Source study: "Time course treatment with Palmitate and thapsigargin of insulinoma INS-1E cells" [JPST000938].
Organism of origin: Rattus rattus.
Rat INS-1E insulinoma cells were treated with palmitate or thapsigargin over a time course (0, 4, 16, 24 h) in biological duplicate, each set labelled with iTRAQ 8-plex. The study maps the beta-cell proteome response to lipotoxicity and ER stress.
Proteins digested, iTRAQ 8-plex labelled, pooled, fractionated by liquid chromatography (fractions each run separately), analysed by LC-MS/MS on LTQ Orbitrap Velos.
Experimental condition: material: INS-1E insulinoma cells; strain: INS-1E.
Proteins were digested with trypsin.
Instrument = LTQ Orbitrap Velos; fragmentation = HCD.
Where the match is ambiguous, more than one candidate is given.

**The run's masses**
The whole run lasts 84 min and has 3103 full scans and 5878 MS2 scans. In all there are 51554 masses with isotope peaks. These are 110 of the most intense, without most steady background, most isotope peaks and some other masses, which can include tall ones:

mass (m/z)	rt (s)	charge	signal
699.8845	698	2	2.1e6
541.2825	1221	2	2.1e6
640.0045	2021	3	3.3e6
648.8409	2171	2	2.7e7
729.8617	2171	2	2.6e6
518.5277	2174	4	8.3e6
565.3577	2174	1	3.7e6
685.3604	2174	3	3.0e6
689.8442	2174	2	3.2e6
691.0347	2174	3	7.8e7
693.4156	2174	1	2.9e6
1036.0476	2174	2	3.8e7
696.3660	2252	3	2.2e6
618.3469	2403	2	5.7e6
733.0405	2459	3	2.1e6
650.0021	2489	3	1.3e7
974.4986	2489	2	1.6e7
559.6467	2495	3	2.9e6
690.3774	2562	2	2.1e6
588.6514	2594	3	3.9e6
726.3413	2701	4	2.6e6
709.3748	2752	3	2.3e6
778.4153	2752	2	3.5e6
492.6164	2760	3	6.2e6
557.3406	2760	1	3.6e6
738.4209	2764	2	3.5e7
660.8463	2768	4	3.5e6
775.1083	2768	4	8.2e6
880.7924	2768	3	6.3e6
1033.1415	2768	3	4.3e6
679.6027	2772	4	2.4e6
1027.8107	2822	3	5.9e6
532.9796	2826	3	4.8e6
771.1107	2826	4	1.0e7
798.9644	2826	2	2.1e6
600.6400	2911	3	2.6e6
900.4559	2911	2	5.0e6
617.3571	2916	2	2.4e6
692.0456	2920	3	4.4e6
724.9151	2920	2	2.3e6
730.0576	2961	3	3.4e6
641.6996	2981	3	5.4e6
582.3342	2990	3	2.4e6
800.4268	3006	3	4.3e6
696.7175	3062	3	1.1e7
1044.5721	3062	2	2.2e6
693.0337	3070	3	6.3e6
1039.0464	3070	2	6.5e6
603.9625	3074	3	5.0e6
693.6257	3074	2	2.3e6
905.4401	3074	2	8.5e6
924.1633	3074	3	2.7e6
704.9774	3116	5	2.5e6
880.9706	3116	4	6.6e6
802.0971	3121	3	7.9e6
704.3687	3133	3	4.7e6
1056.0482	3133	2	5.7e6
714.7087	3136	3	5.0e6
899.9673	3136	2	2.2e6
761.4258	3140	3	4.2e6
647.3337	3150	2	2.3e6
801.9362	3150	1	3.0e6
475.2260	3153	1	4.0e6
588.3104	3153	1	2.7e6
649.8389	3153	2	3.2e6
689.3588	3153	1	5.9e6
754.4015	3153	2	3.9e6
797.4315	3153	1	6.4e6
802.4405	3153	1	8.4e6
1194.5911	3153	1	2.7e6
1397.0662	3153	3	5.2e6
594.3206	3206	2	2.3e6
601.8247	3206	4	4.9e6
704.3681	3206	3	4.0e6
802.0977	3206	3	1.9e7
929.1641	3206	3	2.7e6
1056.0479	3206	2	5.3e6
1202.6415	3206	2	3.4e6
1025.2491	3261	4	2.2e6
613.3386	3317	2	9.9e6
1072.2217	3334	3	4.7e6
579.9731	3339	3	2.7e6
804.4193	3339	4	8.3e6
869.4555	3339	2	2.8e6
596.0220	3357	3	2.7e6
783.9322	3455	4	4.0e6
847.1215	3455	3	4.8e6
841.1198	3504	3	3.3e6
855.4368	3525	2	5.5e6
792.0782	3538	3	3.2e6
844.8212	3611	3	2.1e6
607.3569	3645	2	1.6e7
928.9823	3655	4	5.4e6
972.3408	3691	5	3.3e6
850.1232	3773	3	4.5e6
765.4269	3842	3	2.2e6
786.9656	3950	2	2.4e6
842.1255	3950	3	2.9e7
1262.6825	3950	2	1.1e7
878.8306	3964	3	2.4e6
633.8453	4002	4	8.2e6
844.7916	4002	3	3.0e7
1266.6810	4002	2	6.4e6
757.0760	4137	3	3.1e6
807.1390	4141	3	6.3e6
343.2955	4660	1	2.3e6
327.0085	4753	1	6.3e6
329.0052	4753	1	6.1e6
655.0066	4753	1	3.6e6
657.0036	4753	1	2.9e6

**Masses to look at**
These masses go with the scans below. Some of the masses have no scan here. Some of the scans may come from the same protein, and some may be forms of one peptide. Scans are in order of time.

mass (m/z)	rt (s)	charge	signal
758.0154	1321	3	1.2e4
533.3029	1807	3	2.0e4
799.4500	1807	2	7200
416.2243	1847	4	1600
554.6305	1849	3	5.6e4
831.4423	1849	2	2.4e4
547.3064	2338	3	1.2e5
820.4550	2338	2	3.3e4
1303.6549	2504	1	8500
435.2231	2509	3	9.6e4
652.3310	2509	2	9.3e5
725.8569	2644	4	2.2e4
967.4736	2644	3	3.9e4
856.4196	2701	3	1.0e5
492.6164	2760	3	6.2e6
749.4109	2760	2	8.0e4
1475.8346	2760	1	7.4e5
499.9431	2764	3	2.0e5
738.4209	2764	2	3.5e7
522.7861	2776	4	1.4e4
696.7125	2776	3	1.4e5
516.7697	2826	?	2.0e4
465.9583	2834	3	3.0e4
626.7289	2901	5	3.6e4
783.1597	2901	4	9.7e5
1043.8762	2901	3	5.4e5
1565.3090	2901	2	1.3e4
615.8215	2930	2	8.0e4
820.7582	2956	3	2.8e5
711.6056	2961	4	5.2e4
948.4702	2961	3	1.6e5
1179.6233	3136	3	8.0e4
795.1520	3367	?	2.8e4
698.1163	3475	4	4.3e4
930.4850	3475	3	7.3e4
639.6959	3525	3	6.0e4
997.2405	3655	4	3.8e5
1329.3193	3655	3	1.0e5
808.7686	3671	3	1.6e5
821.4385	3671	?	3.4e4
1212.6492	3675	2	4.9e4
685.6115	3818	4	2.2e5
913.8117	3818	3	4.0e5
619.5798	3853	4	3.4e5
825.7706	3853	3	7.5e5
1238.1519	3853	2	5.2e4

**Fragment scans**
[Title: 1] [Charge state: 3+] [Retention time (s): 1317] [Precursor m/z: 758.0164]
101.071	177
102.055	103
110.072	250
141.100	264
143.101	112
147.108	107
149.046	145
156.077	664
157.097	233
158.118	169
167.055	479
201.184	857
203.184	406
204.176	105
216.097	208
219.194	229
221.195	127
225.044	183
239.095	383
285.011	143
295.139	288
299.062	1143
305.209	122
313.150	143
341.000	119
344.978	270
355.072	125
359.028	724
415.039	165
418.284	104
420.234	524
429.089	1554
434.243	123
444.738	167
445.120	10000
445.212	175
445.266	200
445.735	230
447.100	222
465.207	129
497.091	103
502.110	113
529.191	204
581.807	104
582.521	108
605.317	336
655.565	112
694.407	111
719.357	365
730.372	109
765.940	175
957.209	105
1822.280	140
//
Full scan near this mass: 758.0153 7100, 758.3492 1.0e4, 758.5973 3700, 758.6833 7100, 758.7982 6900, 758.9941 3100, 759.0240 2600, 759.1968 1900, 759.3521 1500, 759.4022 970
Explained peaks: nothing assigned
Peptide call: none found

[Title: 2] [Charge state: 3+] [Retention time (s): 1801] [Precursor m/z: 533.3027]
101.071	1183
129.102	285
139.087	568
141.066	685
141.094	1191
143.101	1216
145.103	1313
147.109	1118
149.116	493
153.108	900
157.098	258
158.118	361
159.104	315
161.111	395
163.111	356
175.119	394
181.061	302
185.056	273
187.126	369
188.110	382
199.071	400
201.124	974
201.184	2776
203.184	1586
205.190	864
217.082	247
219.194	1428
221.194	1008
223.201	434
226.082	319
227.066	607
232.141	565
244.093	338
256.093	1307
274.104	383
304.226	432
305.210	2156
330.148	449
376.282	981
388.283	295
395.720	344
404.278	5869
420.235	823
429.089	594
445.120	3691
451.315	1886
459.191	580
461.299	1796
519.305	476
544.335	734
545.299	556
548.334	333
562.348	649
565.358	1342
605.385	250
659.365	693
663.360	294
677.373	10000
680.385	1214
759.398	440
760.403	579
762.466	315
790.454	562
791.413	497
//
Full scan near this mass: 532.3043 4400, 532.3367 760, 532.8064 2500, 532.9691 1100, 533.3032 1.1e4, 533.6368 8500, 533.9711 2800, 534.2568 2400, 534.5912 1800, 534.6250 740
Explained peaks: imm. Q (101.071); TD-H2O internal (199.071); TD internal (217.082); QD internal (244.093); GTD-H2O internal (256.093); GTD internal (274.104); cleaved tag (305.210); a1 (376.282); y4-H2O^2+ (395.720); b1 (404.278); y1 (451.315); b2 (461.299); b3-H2O (544.335); y2-NH3 (548.334); b3 (562.348); y2 (565.358); b4-H2O (659.365); y3-NH3 (663.360); b4 (677.373); y3 (680.385); a5 (762.466); b5 (790.454); y4-NH3 (791.413)
Peptide call: [iTRAQ8plex]-VGTDIQDNK[iTRAQ8plex] (confidence 99%)
Protein: Farnesyl pyrophosphate synthase (Fdps, P05369, Rattus norvegicus)

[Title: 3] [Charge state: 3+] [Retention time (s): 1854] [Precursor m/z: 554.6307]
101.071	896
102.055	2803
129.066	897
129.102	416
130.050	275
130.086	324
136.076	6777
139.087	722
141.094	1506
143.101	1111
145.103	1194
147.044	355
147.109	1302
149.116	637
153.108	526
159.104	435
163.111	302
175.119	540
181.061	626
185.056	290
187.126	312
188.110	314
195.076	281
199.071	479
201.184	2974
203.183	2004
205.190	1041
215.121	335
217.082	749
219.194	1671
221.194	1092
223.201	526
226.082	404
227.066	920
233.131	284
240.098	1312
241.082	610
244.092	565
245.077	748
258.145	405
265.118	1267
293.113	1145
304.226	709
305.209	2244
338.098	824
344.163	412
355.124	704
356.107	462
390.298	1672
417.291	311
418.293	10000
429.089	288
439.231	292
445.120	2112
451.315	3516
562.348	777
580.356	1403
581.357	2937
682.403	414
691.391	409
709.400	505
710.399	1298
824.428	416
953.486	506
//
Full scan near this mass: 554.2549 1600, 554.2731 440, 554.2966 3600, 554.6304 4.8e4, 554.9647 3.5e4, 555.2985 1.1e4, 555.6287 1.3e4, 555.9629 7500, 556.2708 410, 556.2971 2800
Explained peaks: imm. Q (101.071); imm. E (102.055); imm. Y (136.076); DE-CO internal (217.082); DE-H2O internal (227.066); QD internal (244.092); DE internal (245.077); YE-CO internal (265.118); YE internal (293.113); cleaved tag (305.209); a1 (390.298); b1 (418.293); y1 (451.315); y2-H2O (562.348); y2 (580.356); b2 (581.357); a3 (682.403); y3-H2O (691.391); y3 (709.400); b3 (710.399); y4 (824.428); b5 (953.486)
Peptide call: [iTRAQ8plex]-IYEQDEEK[iTRAQ8plex] (confidence 99%)
Protein: Glyoxalase domain-containing protein 4 (Glod4, Q5I0D1, Rattus norvegicus)

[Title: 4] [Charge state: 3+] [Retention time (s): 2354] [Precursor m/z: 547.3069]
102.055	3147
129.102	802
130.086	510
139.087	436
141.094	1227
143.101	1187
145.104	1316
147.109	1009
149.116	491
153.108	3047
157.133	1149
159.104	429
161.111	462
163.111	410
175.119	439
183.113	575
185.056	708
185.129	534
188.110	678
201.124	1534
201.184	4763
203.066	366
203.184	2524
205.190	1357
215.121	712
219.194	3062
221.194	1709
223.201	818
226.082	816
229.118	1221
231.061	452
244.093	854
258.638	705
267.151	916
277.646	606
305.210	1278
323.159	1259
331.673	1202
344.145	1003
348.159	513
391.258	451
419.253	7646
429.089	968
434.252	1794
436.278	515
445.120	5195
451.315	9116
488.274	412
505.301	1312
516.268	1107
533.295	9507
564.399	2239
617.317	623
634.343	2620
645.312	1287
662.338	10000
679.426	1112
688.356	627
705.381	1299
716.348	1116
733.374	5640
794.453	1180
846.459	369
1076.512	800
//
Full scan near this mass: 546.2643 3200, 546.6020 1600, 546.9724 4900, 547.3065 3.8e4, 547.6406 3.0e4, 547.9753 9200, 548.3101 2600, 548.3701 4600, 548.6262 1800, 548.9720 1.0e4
Explained peaks: imm. E (102.055); AL-CO internal (157.133); AL internal (185.129); LD-CO internal (201.124); DD-CO internal (203.066); NE-H2O internal (226.082); LD internal (229.118); DD internal (231.061); NE internal (244.093); cleaved tag (305.210); LDD internal (344.145); a1 (391.258); b1 (419.253); y1 (451.315); a2 (505.301); b2-NH3 (516.268); b2 (533.295); y2 (564.399); a3 (634.343); b3-NH3 (645.312); b3 (662.338); y3 (679.426); a4 (705.381); b4-NH3 (716.348); b4 (733.374); y4 (794.453); b5 (846.459); b7 (1076.512)
Peptide call: [iTRAQ8plex]-NNEALDDLK[iTRAQ8plex] (confidence 99%)
Protein: Endoplasmic reticulum junction formation protein lunapark (Lnpk, A6HMC2, Rattus norvegicus)

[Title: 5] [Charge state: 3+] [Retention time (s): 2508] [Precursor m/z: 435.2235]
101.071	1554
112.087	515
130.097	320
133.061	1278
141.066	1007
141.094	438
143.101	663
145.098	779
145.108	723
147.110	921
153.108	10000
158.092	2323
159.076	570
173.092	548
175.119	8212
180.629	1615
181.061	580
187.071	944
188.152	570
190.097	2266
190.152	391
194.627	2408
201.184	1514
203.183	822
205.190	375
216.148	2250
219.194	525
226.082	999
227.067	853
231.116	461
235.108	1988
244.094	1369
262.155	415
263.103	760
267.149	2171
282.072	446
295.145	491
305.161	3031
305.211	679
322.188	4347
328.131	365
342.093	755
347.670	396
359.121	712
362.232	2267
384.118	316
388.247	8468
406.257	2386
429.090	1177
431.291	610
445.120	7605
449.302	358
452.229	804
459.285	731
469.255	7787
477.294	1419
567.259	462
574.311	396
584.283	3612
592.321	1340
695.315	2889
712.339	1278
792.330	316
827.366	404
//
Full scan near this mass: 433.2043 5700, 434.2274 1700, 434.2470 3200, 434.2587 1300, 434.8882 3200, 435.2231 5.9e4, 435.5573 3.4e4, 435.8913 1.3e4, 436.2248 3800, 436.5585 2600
Explained peaks: imm. Q (101.071); imm. R-NH3 (112.087); y1-NH3 (158.092); y1 (175.119); y2-NH3 (305.161); cleaved tag (305.211); y2 (322.188); y5-H2O^2+ (347.670); DQD internal (359.121); b1 (406.257); a2 (449.302); y3-NH3 (452.229); b2-H2O (459.285); y3 (469.255); b2 (477.294); y4-NH3 (567.259); b3-H2O (574.311); y4 (584.283); b3 (592.321); y5-NH3 (695.315); y5 (712.339); y6 (827.366)
Peptide call: [iTRAQ8plex]-TADQDFFR (confidence 99%)
Protein: Microtubule-associated protein 1A (Map1a, P34926, Rattus norvegicus)

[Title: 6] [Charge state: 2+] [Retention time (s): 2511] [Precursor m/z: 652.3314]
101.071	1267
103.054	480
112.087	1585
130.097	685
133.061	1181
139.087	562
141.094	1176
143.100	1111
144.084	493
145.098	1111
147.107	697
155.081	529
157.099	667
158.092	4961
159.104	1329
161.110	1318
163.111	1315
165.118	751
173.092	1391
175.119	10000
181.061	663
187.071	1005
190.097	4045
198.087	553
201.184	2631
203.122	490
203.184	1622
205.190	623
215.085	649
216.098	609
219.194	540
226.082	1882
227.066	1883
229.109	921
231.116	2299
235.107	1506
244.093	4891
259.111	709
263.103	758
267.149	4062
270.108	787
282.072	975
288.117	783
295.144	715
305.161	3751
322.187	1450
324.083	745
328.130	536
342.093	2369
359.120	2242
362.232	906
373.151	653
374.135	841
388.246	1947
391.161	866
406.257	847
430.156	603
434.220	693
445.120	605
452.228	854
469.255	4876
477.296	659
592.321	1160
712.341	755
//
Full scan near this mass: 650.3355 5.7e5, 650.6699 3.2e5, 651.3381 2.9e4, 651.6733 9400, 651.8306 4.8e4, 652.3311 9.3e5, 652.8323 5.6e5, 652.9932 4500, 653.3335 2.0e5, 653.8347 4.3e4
Same neutral mass as scan 5, in a different charge state and at about the same time. Shared peaks include scan 5's b1, b2, b3, y1, y2, y3 and y5.
Explained peaks: imm. Q (101.071); imm. R-NH3 (112.087); y1-NH3 (158.092); y1 (175.119); y2-NH3 (305.161); y2 (322.187); DQD internal (359.120); QDF internal (391.161); b1 (406.257); ADQD internal (430.156); y3-NH3 (452.228); y3 (469.255); b2 (477.296); b3 (592.321); y5 (712.341)
Peptide call: [iTRAQ8plex]-TADQDFFR (confidence 99%)
Protein: Microtubule-associated protein 1A (Map1a, P34926, Rattus norvegicus)

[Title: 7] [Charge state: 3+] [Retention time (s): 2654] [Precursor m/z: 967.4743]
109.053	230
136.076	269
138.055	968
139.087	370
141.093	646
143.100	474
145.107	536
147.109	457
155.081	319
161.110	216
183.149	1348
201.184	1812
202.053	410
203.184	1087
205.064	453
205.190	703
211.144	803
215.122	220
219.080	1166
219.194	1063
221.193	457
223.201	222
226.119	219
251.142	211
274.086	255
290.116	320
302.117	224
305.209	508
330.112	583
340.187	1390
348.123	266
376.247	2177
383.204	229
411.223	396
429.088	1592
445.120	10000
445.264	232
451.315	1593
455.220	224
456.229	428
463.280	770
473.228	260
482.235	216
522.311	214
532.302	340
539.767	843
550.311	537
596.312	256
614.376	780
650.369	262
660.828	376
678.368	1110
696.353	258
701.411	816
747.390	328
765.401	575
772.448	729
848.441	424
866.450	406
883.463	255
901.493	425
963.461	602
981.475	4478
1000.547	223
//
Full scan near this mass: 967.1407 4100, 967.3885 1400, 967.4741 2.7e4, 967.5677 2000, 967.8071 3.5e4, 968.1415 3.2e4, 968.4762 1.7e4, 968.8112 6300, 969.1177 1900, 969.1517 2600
Explained peaks: imm. Y (136.076); AM[Oxidation]A internal (290.116); cleaved tag (305.209); EAM[Oxidation]-H2O internal (330.112); PLE internal (340.187); EAM[Oxidation] internal (348.123); b1 (376.247); PLEA internal (411.223); b2-H2O (445.264); y1 (451.315); b2 (463.280); a3 (522.311); b3-H2O (532.302); b3 (550.311); y2 (614.376); a4 (650.369); b4 (678.368); y3 (701.411); b5-H2O (747.390); b5 (765.401); y4 (772.448); b6-H2O (848.441); b6 (866.450); y5 (901.493); b7-H2O (963.461); b7 (981.475); y6 (1000.547)
Peptide call: [iTRAQ8plex]-ASSQSTDPLEAM[Oxidation]AM[Oxidation]GSVEASYK[iTRAQ8plex] (confidence 99%)
Protein: Pyruvate kinase PKM (Pkm, P11980, Rattus norvegicus)

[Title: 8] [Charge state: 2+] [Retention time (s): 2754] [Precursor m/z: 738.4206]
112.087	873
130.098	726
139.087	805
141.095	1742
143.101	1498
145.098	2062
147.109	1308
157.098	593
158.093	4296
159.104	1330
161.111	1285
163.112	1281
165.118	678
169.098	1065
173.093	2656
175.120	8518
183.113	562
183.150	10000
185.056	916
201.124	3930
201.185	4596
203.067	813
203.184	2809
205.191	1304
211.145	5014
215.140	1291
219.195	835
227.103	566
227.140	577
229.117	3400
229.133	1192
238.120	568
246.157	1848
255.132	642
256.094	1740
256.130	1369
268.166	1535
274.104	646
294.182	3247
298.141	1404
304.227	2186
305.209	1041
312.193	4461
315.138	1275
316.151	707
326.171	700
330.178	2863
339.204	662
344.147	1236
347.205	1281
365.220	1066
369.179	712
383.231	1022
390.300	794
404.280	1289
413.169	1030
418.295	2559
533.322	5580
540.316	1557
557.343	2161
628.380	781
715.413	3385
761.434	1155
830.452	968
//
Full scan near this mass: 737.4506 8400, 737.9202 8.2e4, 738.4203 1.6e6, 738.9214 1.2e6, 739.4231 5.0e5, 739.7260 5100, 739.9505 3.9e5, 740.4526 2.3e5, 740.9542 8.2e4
Explained peaks: imm. R-NH3 (112.087); y1-NH3 (158.093); y1 (175.120); y2-NH3 (229.133); SAP-H2O internal (238.120); y2 (246.157); DSA-H2O internal (256.094); SAP internal (256.130); DSA internal (274.104); PIT-H2O internal (294.182); IDS-H2O internal (298.141); cleaved tag (305.209); PIT internal (312.193); IDS internal (316.151); y3-NH3 (330.178); DID internal (344.147); y3 (347.205); APIT internal (383.231); a1 (390.300); b1 (418.295); b2 (533.322); y5-NH3 (540.316); y5 (557.343); y6 (628.380); y7 (715.413); b4 (761.434)
Peptide call: [iTRAQ8plex]-LDIDSAPITAR (confidence 99%)
Protein: Pyruvate kinase PKM (Pkm, P11980, Rattus norvegicus)

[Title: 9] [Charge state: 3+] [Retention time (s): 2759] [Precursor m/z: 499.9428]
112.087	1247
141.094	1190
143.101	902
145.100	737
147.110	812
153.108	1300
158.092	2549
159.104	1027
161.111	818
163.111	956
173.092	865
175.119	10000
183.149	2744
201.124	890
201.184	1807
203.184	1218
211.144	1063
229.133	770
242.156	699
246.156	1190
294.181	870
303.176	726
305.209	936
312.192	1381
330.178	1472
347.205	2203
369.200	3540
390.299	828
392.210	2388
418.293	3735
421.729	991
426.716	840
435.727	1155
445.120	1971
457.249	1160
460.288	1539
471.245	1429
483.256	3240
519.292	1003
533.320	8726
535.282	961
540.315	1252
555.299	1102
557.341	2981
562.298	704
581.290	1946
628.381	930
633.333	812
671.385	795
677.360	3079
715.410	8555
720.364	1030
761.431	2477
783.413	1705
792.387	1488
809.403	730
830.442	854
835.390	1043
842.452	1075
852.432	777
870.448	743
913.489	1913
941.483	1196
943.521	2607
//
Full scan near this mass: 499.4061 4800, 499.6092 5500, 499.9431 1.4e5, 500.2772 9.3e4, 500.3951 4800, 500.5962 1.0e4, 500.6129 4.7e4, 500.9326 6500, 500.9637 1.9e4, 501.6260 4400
Relative to scan 8, the neutral mass is about 21.98 Da heavier. Shared peaks include that scan's b1, b2, y1, y2, y3, y5, y6 and y7. Shifted by that mass: that scan's b4 to 783.413.
Explained peaks: imm. R-NH3 (112.087); TA-CO internal (145.100); y1-NH3 (158.092); TA internal (173.092); y1 (175.119); PI-CO internal (183.149); PI internal (211.144); y2-NH3 (229.133); y2 (246.156); PIT-H2O internal (294.181); cleaved tag (305.209); PIT internal (312.192); y3-NH3 (330.178); y3 (347.205); a1 (390.299); b1 (418.293); y8^2+ (426.716); y4 (460.288); y9^2+ (483.256); b2 (533.320); y5-NH3 (540.315); y5 (557.341); y6 (628.381); y7 (715.410); b4 (783.413); y8-NH3 (835.390); a5 (842.452); y8 (852.432); b5 (870.448); a6 (913.489); b6 (941.483)
Peptide call: [iTRAQ8plex]-LDIDSAPITAR plus a sodium ion in place of a proton (+21.982 Da), site not determined (confidence 90%)
Protein: Pyruvate kinase PKM (Pkm, P11980, Rattus norvegicus)

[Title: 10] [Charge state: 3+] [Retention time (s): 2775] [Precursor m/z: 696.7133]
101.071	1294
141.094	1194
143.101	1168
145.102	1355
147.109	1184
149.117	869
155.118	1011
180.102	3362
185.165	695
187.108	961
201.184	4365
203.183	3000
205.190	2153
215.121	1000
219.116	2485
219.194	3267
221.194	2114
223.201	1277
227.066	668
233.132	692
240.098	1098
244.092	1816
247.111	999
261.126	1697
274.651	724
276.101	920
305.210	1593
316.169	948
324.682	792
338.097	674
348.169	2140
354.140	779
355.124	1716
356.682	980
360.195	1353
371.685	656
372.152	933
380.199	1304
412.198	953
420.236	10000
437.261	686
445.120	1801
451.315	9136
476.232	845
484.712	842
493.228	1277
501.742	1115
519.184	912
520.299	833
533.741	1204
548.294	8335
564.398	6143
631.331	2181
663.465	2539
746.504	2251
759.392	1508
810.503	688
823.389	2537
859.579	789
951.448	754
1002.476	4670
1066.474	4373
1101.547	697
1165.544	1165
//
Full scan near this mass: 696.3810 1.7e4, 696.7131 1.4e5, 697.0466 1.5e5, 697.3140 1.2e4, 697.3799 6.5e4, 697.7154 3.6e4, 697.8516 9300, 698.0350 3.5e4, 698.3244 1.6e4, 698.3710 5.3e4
Explained peaks: imm. Q (101.071); cleaved tag (305.210); VIM[Oxidation] internal (360.195); QQD internal (372.152); b1 (420.236); y1 (451.315); M[Oxidation]QQD internal (519.184); a2 (520.299); b2 (548.294); y2 (564.398); b3-CH4SO (631.331); y3 (663.465); y4-CH4SO (746.504); b4-CH4SO (759.392); y4 (810.503); b4 (823.389); y5-CH4SO (859.579); b5 (951.448); b6-CH4SO (1002.476); b6 (1066.474); b7-CH4SO (1101.547); b7 (1165.544)
Peptide call: [iTRAQ8plex]-DQM[Oxidation]QQDVIM[Oxidation]VLK[iTRAQ8plex] (confidence 99%)
Protein: Neurobeachin (Nbea, A0A8I6AP41, Rattus norvegicus)

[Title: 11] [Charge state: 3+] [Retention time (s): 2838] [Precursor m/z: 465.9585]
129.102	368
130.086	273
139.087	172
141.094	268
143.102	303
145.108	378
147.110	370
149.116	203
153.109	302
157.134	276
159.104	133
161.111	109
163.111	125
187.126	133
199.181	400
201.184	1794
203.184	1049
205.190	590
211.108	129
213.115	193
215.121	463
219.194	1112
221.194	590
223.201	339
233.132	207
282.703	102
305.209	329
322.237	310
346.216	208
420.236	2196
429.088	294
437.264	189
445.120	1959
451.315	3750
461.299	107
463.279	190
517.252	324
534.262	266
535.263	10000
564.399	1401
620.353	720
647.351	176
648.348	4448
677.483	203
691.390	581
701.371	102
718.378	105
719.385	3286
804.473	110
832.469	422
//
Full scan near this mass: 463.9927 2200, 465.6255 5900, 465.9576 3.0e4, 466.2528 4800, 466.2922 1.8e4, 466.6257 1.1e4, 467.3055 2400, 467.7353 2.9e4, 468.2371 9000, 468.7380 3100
Explained peaks: y2^2+ (282.703); cleaved tag (305.209); b1 (420.236); y1 (451.315); b2-H2O (517.252); b2 (535.263); y2 (564.399); a3 (620.353); b3 (648.348); y3 (677.483); a4 (691.390); b4-H2O (701.371); b4 (719.385); a5 (804.473); b5 (832.469)
Peptide call: [iTRAQ8plex]-DDLALLK[iTRAQ8plex] (confidence 50%); or [iTRAQ8plex]-DDIALLK[iTRAQ8plex] (confidence 50%)
Mass alone cannot separate the I and L versions.
Protein: ATP-dependent RNA helicase SUPV3L1, mitochondrial (Supv3l1, Q5EBA1, Rattus norvegicus)

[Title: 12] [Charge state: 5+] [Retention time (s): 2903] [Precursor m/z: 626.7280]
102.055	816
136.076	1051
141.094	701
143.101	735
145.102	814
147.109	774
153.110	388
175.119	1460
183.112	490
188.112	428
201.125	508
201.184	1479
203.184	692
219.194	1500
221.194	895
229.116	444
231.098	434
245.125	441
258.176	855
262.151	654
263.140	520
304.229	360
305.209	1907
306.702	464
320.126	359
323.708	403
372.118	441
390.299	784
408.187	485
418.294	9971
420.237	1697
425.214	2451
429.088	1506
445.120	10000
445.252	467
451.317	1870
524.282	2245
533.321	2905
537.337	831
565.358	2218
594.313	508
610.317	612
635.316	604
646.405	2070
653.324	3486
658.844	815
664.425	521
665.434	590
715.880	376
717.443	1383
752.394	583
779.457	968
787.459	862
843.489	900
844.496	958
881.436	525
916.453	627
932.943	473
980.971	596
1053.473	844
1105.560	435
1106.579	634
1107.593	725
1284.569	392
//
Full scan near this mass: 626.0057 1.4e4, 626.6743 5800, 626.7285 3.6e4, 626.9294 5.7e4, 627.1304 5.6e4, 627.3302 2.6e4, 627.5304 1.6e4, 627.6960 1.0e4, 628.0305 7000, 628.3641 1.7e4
Explained peaks: imm. E (102.055); imm. Y (136.076); y1 (175.119); y2-NH3 (245.125); y2 (262.151); cleaved tag (305.209); a1 (390.299); y3-NH3 (408.187); b1 (418.294); y3 (425.214); y4 (524.282); y5-H2O (635.316); y5 (653.324); y6 (752.394); y7 (881.436)
Peptide call: [iTRAQ8plex]-LPPPADYNK[iTRAQ8plex]EITEGDEVEVYSR (confidence 90%)
Protein: FMR1 autosomal homolog 2 (Fxr2, A0A8J8YNR6, Rattus norvegicus)

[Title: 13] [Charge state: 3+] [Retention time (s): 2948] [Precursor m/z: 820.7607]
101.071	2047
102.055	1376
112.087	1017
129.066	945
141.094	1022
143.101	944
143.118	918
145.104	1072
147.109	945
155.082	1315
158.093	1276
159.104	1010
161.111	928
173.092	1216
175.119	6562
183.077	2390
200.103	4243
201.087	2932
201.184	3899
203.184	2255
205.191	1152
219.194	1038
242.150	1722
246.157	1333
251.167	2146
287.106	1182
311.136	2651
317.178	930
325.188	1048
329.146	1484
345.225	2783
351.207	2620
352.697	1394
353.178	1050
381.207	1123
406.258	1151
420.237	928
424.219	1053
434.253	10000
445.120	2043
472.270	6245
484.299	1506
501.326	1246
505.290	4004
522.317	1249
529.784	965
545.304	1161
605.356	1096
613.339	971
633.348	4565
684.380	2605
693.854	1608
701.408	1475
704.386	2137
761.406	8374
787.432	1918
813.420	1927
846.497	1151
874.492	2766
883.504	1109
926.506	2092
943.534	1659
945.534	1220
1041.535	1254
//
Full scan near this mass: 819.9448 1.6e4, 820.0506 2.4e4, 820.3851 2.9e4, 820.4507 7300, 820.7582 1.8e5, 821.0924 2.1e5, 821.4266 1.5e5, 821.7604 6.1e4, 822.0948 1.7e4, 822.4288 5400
Explained peaks: imm. Q (101.071); imm. E (102.055); imm. R-NH3 (112.087); AG internal (129.066); y1-NH3 (158.093); AE-CO internal (173.092); y1 (175.119); AE-H2O internal (183.077); AQ internal (200.103); AE internal (201.087); AGL internal (242.150); y2 (246.157); y4^2+ (251.167); EAQ-H2O internal (311.136); EAQ internal (329.146); y3 (345.225); y6^2+ (351.207); a1 (406.258); b1 (434.253); y8^2+ (472.270); y4-NH3 (484.299); y4 (501.326); b2 (505.290); y9^2+ (529.784); a3 (605.356); y5-NH3 (613.339); b3 (633.348); y6-NH3 (684.380); y12^2+ (693.854); y6 (701.408); b4 (704.386); b5 (761.406); y7-NH3 (813.420); a6 (846.497); b6 (874.492); y8-NH3 (926.506); y8 (943.534); b7 (945.534); y9-NH3 (1041.535)
Peptide call: [iTRAQ8plex]-EAQAGLAEAQEDLEAERVAR (confidence 99%)
Protein: Myosin heavy chain 14 (Myh14, A0A8I6A9A3, Rattus norvegicus)

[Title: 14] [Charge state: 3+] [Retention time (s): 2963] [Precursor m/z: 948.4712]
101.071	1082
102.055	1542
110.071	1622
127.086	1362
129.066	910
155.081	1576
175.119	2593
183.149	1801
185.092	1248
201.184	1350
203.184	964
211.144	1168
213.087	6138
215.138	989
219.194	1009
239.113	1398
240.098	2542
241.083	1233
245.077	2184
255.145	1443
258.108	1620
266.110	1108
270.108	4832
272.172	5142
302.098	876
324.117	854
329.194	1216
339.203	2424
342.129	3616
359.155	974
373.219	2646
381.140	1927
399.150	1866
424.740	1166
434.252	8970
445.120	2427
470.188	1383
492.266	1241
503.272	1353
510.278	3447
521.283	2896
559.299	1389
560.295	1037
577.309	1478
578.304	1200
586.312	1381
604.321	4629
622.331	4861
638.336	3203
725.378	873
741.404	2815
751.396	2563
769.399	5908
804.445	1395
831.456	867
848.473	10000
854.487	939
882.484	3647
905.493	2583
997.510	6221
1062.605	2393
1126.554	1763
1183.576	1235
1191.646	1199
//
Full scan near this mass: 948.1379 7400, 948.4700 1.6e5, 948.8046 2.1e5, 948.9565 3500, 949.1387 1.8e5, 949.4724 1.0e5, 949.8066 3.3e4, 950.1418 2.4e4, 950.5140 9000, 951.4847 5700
Explained peaks: imm. Q (101.071); imm. E (102.055); imm. H (110.071); GP-CO internal (127.086); GP internal (155.081); y1 (175.119); PL-CO internal (183.149); PD-CO internal (185.092); PL internal (211.144); PD internal (213.087); IT internal (215.138); HT internal (239.113); EQ-H2O internal (240.098); DE internal (245.077); y2-NH3 (255.145); EQ internal (258.108); GPD internal (270.108); y2 (272.172); DEG internal (302.098); PDE-H2O internal (324.117); PLQ internal (339.203); PDE internal (342.129); y3 (373.219); DEGP internal (399.150); y7^2+ (424.740); b1 (434.252); PDEQ internal (470.188); y4-H2O (492.266); b2-H2O (503.272); y4 (510.278); b2 (521.283); PLQHT internal (577.309); b3-H2O (604.321); b3 (622.331); y5 (638.336); a4 (741.404); b4 (769.399); y7 (848.473); a5 (854.487); b5 (882.484); b6 (997.510); y9 (1062.605); b7 (1126.554); b8 (1183.576); y10 (1191.646)
Peptide call: [iTRAQ8plex]-ESTFLDEGPDEQEITPLQHTPR (confidence 99%)
Protein: Microtubule-associated protein 1A (Map1a, P34926, Rattus norvegicus)

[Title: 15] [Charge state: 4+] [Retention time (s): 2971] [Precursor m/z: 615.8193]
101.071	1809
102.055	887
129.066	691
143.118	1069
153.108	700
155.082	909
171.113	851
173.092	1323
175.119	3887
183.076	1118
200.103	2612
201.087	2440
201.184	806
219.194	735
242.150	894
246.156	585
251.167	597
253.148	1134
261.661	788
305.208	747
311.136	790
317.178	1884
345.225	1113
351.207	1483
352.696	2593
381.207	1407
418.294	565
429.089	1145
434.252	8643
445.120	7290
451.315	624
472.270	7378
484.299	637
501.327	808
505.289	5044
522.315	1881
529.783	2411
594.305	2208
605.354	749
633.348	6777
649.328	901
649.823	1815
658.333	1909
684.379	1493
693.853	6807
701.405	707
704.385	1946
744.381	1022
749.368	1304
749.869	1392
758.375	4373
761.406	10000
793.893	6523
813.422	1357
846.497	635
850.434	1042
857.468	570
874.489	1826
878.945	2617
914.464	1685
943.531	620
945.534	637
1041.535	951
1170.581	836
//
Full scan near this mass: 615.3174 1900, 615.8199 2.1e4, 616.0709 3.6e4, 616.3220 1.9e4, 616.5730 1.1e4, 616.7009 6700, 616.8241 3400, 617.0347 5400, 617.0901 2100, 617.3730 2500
Same neutral mass as scan 13, in a different charge state and at about the same time. Recurring here: that scan's y4, y4^2+, y6, y6^2+, y8, y8^2+, y9^2+ and y12^2+.
Explained peaks: imm. Q (101.071); imm. E (102.055); AG internal (129.066); GL-CO internal (143.118); GL internal (171.113); AE-CO internal (173.092); y1 (175.119); AE-H2O internal (183.076); AQ internal (200.103); AE internal (201.087); AGL internal (242.150); y2 (246.156); y4^2+ (251.167); cleaved tag (305.208); y3 (345.225); y6^2+ (351.207); b1 (434.252); y8^2+ (472.270); y4-NH3 (484.299); y4 (501.327); b2 (505.289); y9^2+ (529.783); y10^2+ (594.305); a3 (605.354); b3 (633.348); y11-H2O^2+ (649.328); y11-NH3^2+ (649.823); y11^2+ (658.333); y6-NH3 (684.379); y12^2+ (693.853); y6 (701.405); b4 (704.385); b5-NH3 (744.381); y13-H2O^2+ (749.368); y13-H2O^2+ M+1 (749.869); y13^2+ (758.375); b5 (761.406); y14^2+ (793.893); y7-NH3 (813.422); a6 (846.497); y15^2+ (850.434); b6-NH3 (857.468); b6 (874.489); y16^2+ (878.945); y17^2+ (914.464); y8 (943.531); b7 (945.534); y9-NH3 (1041.535); y10-NH3 (1170.581)
Peptide call: [iTRAQ8plex]-EAQAGLAEAQEDLEAERVAR (confidence 99%)
Protein: Myosin heavy chain 14 (Myh14, A0A8I6A9A3, Rattus norvegicus)

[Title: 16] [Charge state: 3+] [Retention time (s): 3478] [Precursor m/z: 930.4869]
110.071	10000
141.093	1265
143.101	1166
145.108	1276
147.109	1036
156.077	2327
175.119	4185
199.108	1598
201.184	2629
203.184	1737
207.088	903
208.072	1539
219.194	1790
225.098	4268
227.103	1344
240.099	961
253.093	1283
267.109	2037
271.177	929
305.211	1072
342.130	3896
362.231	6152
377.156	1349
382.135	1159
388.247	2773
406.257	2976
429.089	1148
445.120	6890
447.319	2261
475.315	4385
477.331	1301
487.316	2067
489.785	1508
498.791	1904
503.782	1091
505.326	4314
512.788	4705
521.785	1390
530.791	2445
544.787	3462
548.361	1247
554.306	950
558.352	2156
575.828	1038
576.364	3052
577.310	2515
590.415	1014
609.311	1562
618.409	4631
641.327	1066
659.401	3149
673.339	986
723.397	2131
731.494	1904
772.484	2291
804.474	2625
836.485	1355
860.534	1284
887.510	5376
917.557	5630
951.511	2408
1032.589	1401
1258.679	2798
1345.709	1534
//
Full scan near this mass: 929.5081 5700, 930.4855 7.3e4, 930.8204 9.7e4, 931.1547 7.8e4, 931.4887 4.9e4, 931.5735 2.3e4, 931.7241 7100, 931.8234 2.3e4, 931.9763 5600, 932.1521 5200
Explained peaks: imm. H (110.071); y1 (175.119); PE-CO internal (199.108); DH-CO internal (225.098); PE internal (227.103); DH internal (253.093); HE internal (267.109); y2-NH3 (271.177); cleaved tag (305.211); PED internal (342.130); b1 (362.231); DHE internal (382.135); a2 (447.319); b2 (475.315); b7^2+ (544.787); y4 (548.361); b3-H2O (558.352); b3 (576.364); b8^2+ (609.311); b4-CH4SO (659.401); b9^2+ (673.339); b4 (723.397); b5-CH4SO (772.484); y7 (804.474); b5 (836.485); b6-CH4SO (887.510); y8 (917.557); b6 (951.511); y9 (1032.589); y11 (1258.679)
Peptide call: [iTRAQ8plex]-GLTM[Oxidation]LDHEQVSPEDLGAQFLIR (confidence 99%)
Protein: SUMO-activating enzyme subunit 1 (Sae1, Q6AXQ0, Rattus norvegicus)

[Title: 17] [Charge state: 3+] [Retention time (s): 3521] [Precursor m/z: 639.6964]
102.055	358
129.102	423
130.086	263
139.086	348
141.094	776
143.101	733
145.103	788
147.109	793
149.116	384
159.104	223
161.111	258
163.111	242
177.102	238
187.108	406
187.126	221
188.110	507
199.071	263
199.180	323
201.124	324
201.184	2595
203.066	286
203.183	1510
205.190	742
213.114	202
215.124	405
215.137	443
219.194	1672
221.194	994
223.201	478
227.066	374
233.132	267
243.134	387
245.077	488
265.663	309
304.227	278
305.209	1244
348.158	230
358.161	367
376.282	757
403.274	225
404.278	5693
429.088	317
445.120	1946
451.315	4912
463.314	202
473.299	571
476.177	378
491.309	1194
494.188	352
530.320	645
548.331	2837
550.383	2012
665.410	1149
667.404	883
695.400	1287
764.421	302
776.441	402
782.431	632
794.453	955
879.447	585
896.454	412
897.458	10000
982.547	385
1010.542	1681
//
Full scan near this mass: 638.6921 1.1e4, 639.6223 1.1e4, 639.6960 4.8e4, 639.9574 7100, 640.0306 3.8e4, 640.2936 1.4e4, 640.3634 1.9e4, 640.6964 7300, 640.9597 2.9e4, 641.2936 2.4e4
Explained peaks: imm. E (102.055); SD internal (203.066); IE-CO internal (215.137); ED-H2O internal (227.066); IE internal (243.134); ED internal (245.077); cleaved tag (305.209); IED internal (358.161); a1 (376.282); b1 (404.278); y1 (451.315); a2 (463.314); b2-H2O (473.299); b2 (491.309); b3-H2O (530.320); b3 (548.331); y2 (550.383); y3 (665.410); a4 (667.404); b4 (695.400); b5-H2O (764.421); y4-H2O (776.441); b5 (782.431); y4 (794.453); b6-H2O (879.447); b6 (897.458); a7 (982.547); b7 (1010.542)
Peptide call: [iTRAQ8plex]-VSGFSDLIEDVK[iTRAQ8plex] (confidence 99%)
Protein: N-chimaerin (Chn1, P30337, Rattus norvegicus)

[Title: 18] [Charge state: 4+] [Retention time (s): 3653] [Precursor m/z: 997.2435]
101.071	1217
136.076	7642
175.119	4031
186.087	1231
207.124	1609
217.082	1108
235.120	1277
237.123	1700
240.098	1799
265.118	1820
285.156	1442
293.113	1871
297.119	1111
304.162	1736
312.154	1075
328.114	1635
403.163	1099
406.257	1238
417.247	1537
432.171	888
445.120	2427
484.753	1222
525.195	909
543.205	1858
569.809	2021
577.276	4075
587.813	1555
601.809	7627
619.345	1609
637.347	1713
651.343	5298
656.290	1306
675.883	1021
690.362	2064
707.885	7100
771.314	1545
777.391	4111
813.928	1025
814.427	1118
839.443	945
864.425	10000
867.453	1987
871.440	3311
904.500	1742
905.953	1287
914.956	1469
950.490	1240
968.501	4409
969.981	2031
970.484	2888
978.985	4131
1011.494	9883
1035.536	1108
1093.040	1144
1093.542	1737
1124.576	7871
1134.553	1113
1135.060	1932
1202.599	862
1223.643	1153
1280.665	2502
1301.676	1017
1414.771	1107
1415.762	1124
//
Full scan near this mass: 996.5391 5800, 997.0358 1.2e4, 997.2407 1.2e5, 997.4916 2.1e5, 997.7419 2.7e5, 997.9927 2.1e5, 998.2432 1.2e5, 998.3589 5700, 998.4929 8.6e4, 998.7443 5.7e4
Explained peaks: imm. Q (101.071); imm. Y (136.076); y1 (175.119); QG internal (186.087); PH-CO internal (207.124); DT internal (217.082); PH internal (235.120); TY-CO internal (237.123); TY internal (265.118); QGV internal (285.156); YE internal (293.113); y2 (304.162); PDD internal (328.114); C[Carbamidomethyl]LE internal (403.163); b1 (406.257); y3 (417.247); PDDSQ internal (543.205); y4 (577.276); b9^2+ (601.809); b10^2+ (651.343); PDDSQL internal (656.290); y5 (690.362); b11^2+ (707.885); y6 (777.391); b13^2+ (813.928); b13^2+ M+1 (814.427); y7 (864.425); b6 (867.453); b14^2+ (871.440); b7-CH4SO (904.500); b15-H2O^2+ (905.953); b15^2+ (914.956); b7-H2O (950.490); b7 (968.501); b16-H2O^2+ (969.981); b16-H2O^2+ M+1 (970.484); b16^2+ (978.985); y8 (1011.494); b17^2+ (1035.536); b18^2+ (1093.040); b18^2+ M+1 (1093.542); y9 (1124.576); b19-H2O^2+ (1134.553); b19-NH3^2+ (1135.060); y10 (1223.643); y11 (1280.665); b10 (1301.676); b11 (1414.771); b11 M+1 (1415.762)
Peptide call: [iTRAQ8plex]-TGGM[Oxidation]TVTPHVLPDDSQLDTYEQGVLFSSLC[Carbamidomethyl]LER (confidence 99%)
Protein: Presequence protease, mitochondrial (Pitrm1, A0A0G2K6D5, Rattus norvegicus)

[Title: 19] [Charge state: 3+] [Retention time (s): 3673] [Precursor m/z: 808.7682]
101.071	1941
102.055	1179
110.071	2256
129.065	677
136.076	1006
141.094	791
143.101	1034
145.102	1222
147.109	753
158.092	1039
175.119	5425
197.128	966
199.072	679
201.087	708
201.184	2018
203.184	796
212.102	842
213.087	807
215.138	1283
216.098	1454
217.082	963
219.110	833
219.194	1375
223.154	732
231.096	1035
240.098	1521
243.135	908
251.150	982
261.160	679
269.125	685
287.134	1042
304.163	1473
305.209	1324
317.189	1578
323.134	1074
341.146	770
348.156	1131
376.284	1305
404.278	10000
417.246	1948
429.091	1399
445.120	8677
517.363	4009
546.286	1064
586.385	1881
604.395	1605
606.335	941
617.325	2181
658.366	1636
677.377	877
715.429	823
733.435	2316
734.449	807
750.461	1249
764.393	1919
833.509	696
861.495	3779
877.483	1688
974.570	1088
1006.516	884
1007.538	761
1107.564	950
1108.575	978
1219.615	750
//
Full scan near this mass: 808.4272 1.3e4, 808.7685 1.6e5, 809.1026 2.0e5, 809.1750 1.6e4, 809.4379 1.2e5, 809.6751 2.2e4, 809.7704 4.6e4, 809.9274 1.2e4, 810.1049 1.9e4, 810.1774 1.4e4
Explained peaks: imm. Q (101.071); imm. E (102.055); y1-NH3 (158.092); y1 (175.119); SE-H2O internal (199.072); AE internal (201.087); TE-H2O internal (213.087); EL-CO internal (215.138); SQ internal (216.098); SE internal (217.082); FA internal (219.110); TE internal (231.096); EL internal (243.135); LF internal (261.160); y2-NH3 (287.134); y2 (304.163); cleaved tag (305.209); FAE internal (348.156); a1 (376.284); b1 (404.278); y3 (417.246); b2 (517.363); y4 (546.286); b3-H2O (586.385); b3 (604.395); y5 (617.325); b4-H2O (715.429); b4 (733.435); b4 M+1 (734.449); y6 (764.393); a5 (833.509); b5 (861.495); y7 (877.483); b6 (974.570); y8 (1006.516); y9 (1107.564); y9 M+1 (1108.575)
Peptide call: [iTRAQ8plex]-VLSEQLSQQTELFAEIER (confidence 99%)
Protein: Microtubule-actin cross-linking factor 1 (Macf1, D3ZHV2, Rattus norvegicus)

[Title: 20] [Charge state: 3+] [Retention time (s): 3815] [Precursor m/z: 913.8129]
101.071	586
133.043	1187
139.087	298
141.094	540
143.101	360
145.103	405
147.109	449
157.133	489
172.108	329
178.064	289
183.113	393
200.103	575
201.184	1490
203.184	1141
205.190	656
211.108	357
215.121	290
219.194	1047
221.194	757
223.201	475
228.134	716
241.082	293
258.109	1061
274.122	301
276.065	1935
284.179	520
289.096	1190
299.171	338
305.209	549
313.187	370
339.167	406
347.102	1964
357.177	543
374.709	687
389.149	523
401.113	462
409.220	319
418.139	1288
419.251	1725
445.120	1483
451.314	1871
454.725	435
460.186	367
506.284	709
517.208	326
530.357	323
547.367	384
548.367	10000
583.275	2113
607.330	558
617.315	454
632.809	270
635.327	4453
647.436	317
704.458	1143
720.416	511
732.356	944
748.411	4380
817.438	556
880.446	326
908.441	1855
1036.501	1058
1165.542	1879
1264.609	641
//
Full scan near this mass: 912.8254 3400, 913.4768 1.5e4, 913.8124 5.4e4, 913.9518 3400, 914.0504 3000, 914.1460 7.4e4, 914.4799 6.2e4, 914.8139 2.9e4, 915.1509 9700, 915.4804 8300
Explained peaks: imm. Q (101.071); imm. C(cam) (133.043); QA-CO internal (172.108); QA internal (200.103); VQ internal (228.134); QE internal (258.109); IC[Carbamidomethyl] internal (274.122); C[Carbamidomethyl]D internal (276.065); C[Carbamidomethyl]Q internal (289.096); VQA internal (299.171); cleaved tag (305.209); QAI internal (313.187); QEV-H2O internal (339.167); C[Carbamidomethyl]DA internal (347.102); QEV internal (357.177); IC[Carbamidomethyl]D internal (389.149); C[Carbamidomethyl]QE internal (418.139); b1 (419.251); y1 (451.314); AIC[Carbamidomethyl]D internal (460.186); b2 (506.284); C[Carbamidomethyl]QEV internal (517.208); y2-H2O (530.357); y2 (548.367); a3 (607.330); b3-H2O (617.315); b3 (635.327); y3 (647.436); y4 (704.458); a4 (720.416); b4 (748.411); a5 (880.446); b5 (908.441); b6 (1036.501); b7 (1165.542); b8 (1264.609)
Peptide call: [iTRAQ8plex]-NSEIC[Carbamidomethyl]QEVQAIC[Carbamidomethyl]DALGVPK[iTRAQ8plex] (confidence 99%)
Protein: Family with sequence similarity 98, member B (Fam98b, D4AE02, Rattus norvegicus)

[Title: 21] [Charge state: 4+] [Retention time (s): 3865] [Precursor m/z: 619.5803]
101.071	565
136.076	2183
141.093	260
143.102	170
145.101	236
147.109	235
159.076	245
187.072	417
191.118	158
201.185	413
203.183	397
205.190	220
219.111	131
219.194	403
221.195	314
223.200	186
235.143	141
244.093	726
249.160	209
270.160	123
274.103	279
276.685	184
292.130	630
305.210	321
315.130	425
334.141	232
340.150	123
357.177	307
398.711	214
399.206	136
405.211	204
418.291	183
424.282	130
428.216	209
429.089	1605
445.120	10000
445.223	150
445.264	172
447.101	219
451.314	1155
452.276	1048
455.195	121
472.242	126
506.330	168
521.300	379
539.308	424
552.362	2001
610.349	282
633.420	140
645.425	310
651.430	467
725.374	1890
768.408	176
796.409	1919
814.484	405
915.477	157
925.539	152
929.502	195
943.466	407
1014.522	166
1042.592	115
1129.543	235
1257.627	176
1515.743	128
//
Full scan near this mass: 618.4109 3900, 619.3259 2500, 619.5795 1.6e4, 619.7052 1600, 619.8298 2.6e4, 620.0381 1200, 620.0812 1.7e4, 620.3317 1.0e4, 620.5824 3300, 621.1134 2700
Explained peaks: imm. Q (101.071); imm. Y (136.076); SAD internal (274.103); y2^2+ (276.685); cleaved tag (305.210); ADQ internal (315.130); DAF internal (334.141); DQL internal (357.177); QLY internal (405.211); a1 (424.282); ADQL internal (428.216); y1 (451.314); b1 (452.276); YQY internal (455.195); b2-H2O (521.300); b2 (539.308); y2 (552.362); b3 (610.349); y3-H2O (633.420); y3 (651.430); b4 (725.374); a5 (768.408); b5 (796.409); y4 (814.484); a6 (915.477); y5-NH3 (925.539); b6 (943.466); b7 (1014.522); b8 (1129.543); b11-H2O (1515.743)
Peptide call: [iTRAQ8plex]-FSADAFADQLYQYVTK[iTRAQ8plex] (confidence 99%)
Protein: Alpha-1,3/1,6-mannosyltransferase ALG2 (Alg2, A6KJG8, Rattus norvegicus)

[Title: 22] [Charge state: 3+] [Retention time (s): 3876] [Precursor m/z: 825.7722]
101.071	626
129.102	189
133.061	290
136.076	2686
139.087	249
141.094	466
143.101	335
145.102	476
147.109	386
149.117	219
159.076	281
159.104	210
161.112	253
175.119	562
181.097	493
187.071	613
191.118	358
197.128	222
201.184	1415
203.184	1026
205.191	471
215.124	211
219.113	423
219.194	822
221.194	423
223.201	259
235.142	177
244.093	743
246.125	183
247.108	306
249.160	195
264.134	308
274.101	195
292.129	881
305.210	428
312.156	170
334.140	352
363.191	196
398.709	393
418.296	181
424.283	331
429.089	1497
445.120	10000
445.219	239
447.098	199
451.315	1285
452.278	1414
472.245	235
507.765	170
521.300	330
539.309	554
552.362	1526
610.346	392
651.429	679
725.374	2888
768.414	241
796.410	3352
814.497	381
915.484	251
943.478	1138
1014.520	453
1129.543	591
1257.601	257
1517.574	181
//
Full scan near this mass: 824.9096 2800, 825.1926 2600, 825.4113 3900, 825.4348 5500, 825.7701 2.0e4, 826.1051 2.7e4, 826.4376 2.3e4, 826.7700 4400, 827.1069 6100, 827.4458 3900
Same neutral mass as scan 21, in a different charge state and at about the same time. Shared peaks include scan 21's b5, b6, b7, b8, y1, y2, y3 and y4.
Explained peaks: imm. Q (101.071); imm. Y (136.076); SAD internal (274.101); cleaved tag (305.210); DAF internal (334.140); a1 (424.283); y1 (451.315); b1 (452.278); b2-H2O (521.300); b2 (539.309); y2 (552.362); b3 (610.346); y3 (651.429); b4 (725.374); a5 (768.414); b5 (796.410); y4 (814.497); a6 (915.484); b6 (943.478); b7 (1014.520); b8 (1129.543); b9 (1257.601)
Peptide call: [iTRAQ8plex]-FSADAFADQLYQYVTK[iTRAQ8plex] (confidence 99%)
Protein: Alpha-1,3/1,6-mannosyltransferase ALG2 (Alg2, A6KJG8, Rattus norvegicus)

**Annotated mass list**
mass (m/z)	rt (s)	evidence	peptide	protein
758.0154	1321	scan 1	unassigned	-
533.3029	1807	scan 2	[iTRAQ8plex]-VGTDIQDNK[iTRAQ8plex]	Fdps
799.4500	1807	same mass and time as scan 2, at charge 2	[iTRAQ8plex]-VGTDIQDNK[iTRAQ8plex]	Fdps
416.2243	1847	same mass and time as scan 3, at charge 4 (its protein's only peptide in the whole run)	[iTRAQ8plex]-IYEQDEEK[iTRAQ8plex]	Glod4 (rests on one peptide)
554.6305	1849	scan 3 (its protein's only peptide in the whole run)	[iTRAQ8plex]-IYEQDEEK[iTRAQ8plex]	Glod4 (rests on one peptide)
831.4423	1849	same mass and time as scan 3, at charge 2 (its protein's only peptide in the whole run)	[iTRAQ8plex]-IYEQDEEK[iTRAQ8plex]	Glod4 (rests on one peptide)
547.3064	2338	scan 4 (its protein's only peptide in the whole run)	[iTRAQ8plex]-NNEALDDLK[iTRAQ8plex]	Lnpk (rests on one peptide)
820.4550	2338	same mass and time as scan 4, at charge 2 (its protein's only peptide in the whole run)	[iTRAQ8plex]-NNEALDDLK[iTRAQ8plex]	Lnpk (rests on one peptide)
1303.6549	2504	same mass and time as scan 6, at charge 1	[iTRAQ8plex]-TADQDFFR	Map1a
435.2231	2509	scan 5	[iTRAQ8plex]-TADQDFFR	Map1a
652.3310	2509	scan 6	[iTRAQ8plex]-TADQDFFR	Map1a
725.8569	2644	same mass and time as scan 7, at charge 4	[iTRAQ8plex]-ASSQSTDPLEAM[Oxidation]AM[Oxidation]GSVEASYK[iTRAQ8plex]	Pkm
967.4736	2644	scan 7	[iTRAQ8plex]-ASSQSTDPLEAM[Oxidation]AM[Oxidation]GSVEASYK[iTRAQ8plex]	Pkm
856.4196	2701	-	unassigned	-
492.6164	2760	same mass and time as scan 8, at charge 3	[iTRAQ8plex]-LDIDSAPITAR	Pkm
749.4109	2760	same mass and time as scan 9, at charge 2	[iTRAQ8plex]-LDIDSAPITAR plus a sodium ion in place of a proton (+21.982 Da), site not determined	Pkm
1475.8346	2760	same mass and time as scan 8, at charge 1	[iTRAQ8plex]-LDIDSAPITAR	Pkm
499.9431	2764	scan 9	[iTRAQ8plex]-LDIDSAPITAR plus a sodium ion in place of a proton (+21.982 Da), site not determined	Pkm
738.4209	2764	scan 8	[iTRAQ8plex]-LDIDSAPITAR	Pkm
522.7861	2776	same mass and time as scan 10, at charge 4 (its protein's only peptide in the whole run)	[iTRAQ8plex]-DQM[Oxidation]QQDVIM[Oxidation]VLK[iTRAQ8plex]	Nbea (rests on one peptide)
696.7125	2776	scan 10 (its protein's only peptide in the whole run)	[iTRAQ8plex]-DQM[Oxidation]QQDVIM[Oxidation]VLK[iTRAQ8plex]	Nbea (rests on one peptide)
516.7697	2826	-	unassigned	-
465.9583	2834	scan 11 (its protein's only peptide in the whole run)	[iTRAQ8plex]-DDLALLK[iTRAQ8plex] (I or L uncertain)	Supv3l1 (rests on one peptide)
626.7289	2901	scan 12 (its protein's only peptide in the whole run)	[iTRAQ8plex]-LPPPADYNK[iTRAQ8plex]EITEGDEVEVYSR	Fxr2 (rests on one peptide)
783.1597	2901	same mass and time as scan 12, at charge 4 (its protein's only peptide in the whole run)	[iTRAQ8plex]-LPPPADYNK[iTRAQ8plex]EITEGDEVEVYSR	Fxr2 (rests on one peptide)
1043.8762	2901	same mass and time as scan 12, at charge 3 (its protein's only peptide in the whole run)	[iTRAQ8plex]-LPPPADYNK[iTRAQ8plex]EITEGDEVEVYSR	Fxr2 (rests on one peptide)
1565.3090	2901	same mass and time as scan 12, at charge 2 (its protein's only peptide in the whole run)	[iTRAQ8plex]-LPPPADYNK[iTRAQ8plex]EITEGDEVEVYSR	Fxr2 (rests on one peptide)
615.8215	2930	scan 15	[iTRAQ8plex]-EAQAGLAEAQEDLEAERVAR	Myh14
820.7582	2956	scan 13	[iTRAQ8plex]-EAQAGLAEAQEDLEAERVAR	Myh14
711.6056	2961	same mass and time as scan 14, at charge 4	[iTRAQ8plex]-ESTFLDEGPDEQEITPLQHTPR	Map1a
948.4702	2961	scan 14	[iTRAQ8plex]-ESTFLDEGPDEQEITPLQHTPR	Map1a
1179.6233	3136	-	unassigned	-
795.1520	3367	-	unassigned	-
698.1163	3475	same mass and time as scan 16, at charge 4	[iTRAQ8plex]-GLTM[Oxidation]LDHEQVSPEDLGAQFLIR	Sae1
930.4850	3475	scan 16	[iTRAQ8plex]-GLTM[Oxidation]LDHEQVSPEDLGAQFLIR	Sae1
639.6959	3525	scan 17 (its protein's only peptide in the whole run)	[iTRAQ8plex]-VSGFSDLIEDVK[iTRAQ8plex]	Chn1 (rests on one peptide)
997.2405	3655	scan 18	[iTRAQ8plex]-TGGM[Oxidation]TVTPHVLPDDSQLDTYEQGVLFSSLC[Carbamidomethyl]LER	Pitrm1
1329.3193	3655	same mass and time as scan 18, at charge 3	[iTRAQ8plex]-TGGM[Oxidation]TVTPHVLPDDSQLDTYEQGVLFSSLC[Carbamidomethyl]LER	Pitrm1
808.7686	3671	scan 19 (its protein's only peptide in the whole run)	[iTRAQ8plex]-VLSEQLSQQTELFAEIER	Macf1 (rests on one peptide)
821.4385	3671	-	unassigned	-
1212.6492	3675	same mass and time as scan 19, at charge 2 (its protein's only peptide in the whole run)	[iTRAQ8plex]-VLSEQLSQQTELFAEIER	Macf1 (rests on one peptide)
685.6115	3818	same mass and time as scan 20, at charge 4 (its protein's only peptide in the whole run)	[iTRAQ8plex]-NSEIC[Carbamidomethyl]QEVQAIC[Carbamidomethyl]DALGVPK[iTRAQ8plex]	Fam98b (rests on one peptide)
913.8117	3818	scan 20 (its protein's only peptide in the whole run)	[iTRAQ8plex]-NSEIC[Carbamidomethyl]QEVQAIC[Carbamidomethyl]DALGVPK[iTRAQ8plex]	Fam98b (rests on one peptide)
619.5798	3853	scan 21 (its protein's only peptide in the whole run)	[iTRAQ8plex]-FSADAFADQLYQYVTK[iTRAQ8plex]	Alg2 (rests on one peptide)
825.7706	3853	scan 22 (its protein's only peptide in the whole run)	[iTRAQ8plex]-FSADAFADQLYQYVTK[iTRAQ8plex]	Alg2 (rests on one peptide)
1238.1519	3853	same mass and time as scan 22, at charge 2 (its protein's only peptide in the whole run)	[iTRAQ8plex]-FSADAFADQLYQYVTK[iTRAQ8plex]	Alg2 (rests on one peptide)

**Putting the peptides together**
- Scans 5, 6 and 14: 2 peptides of Microtubule-associated protein 1A (Map1a, P34926, Rattus norvegicus). These scans cover residues 1693-1714 and 2677-2684 of its 2774 residues.
- Scans 7, 8 and 9: 2 peptides of Pyruvate kinase PKM (Pkm, P11980, Rattus norvegicus). These scans cover residues 33-43 and 401-422 of its 531 residues.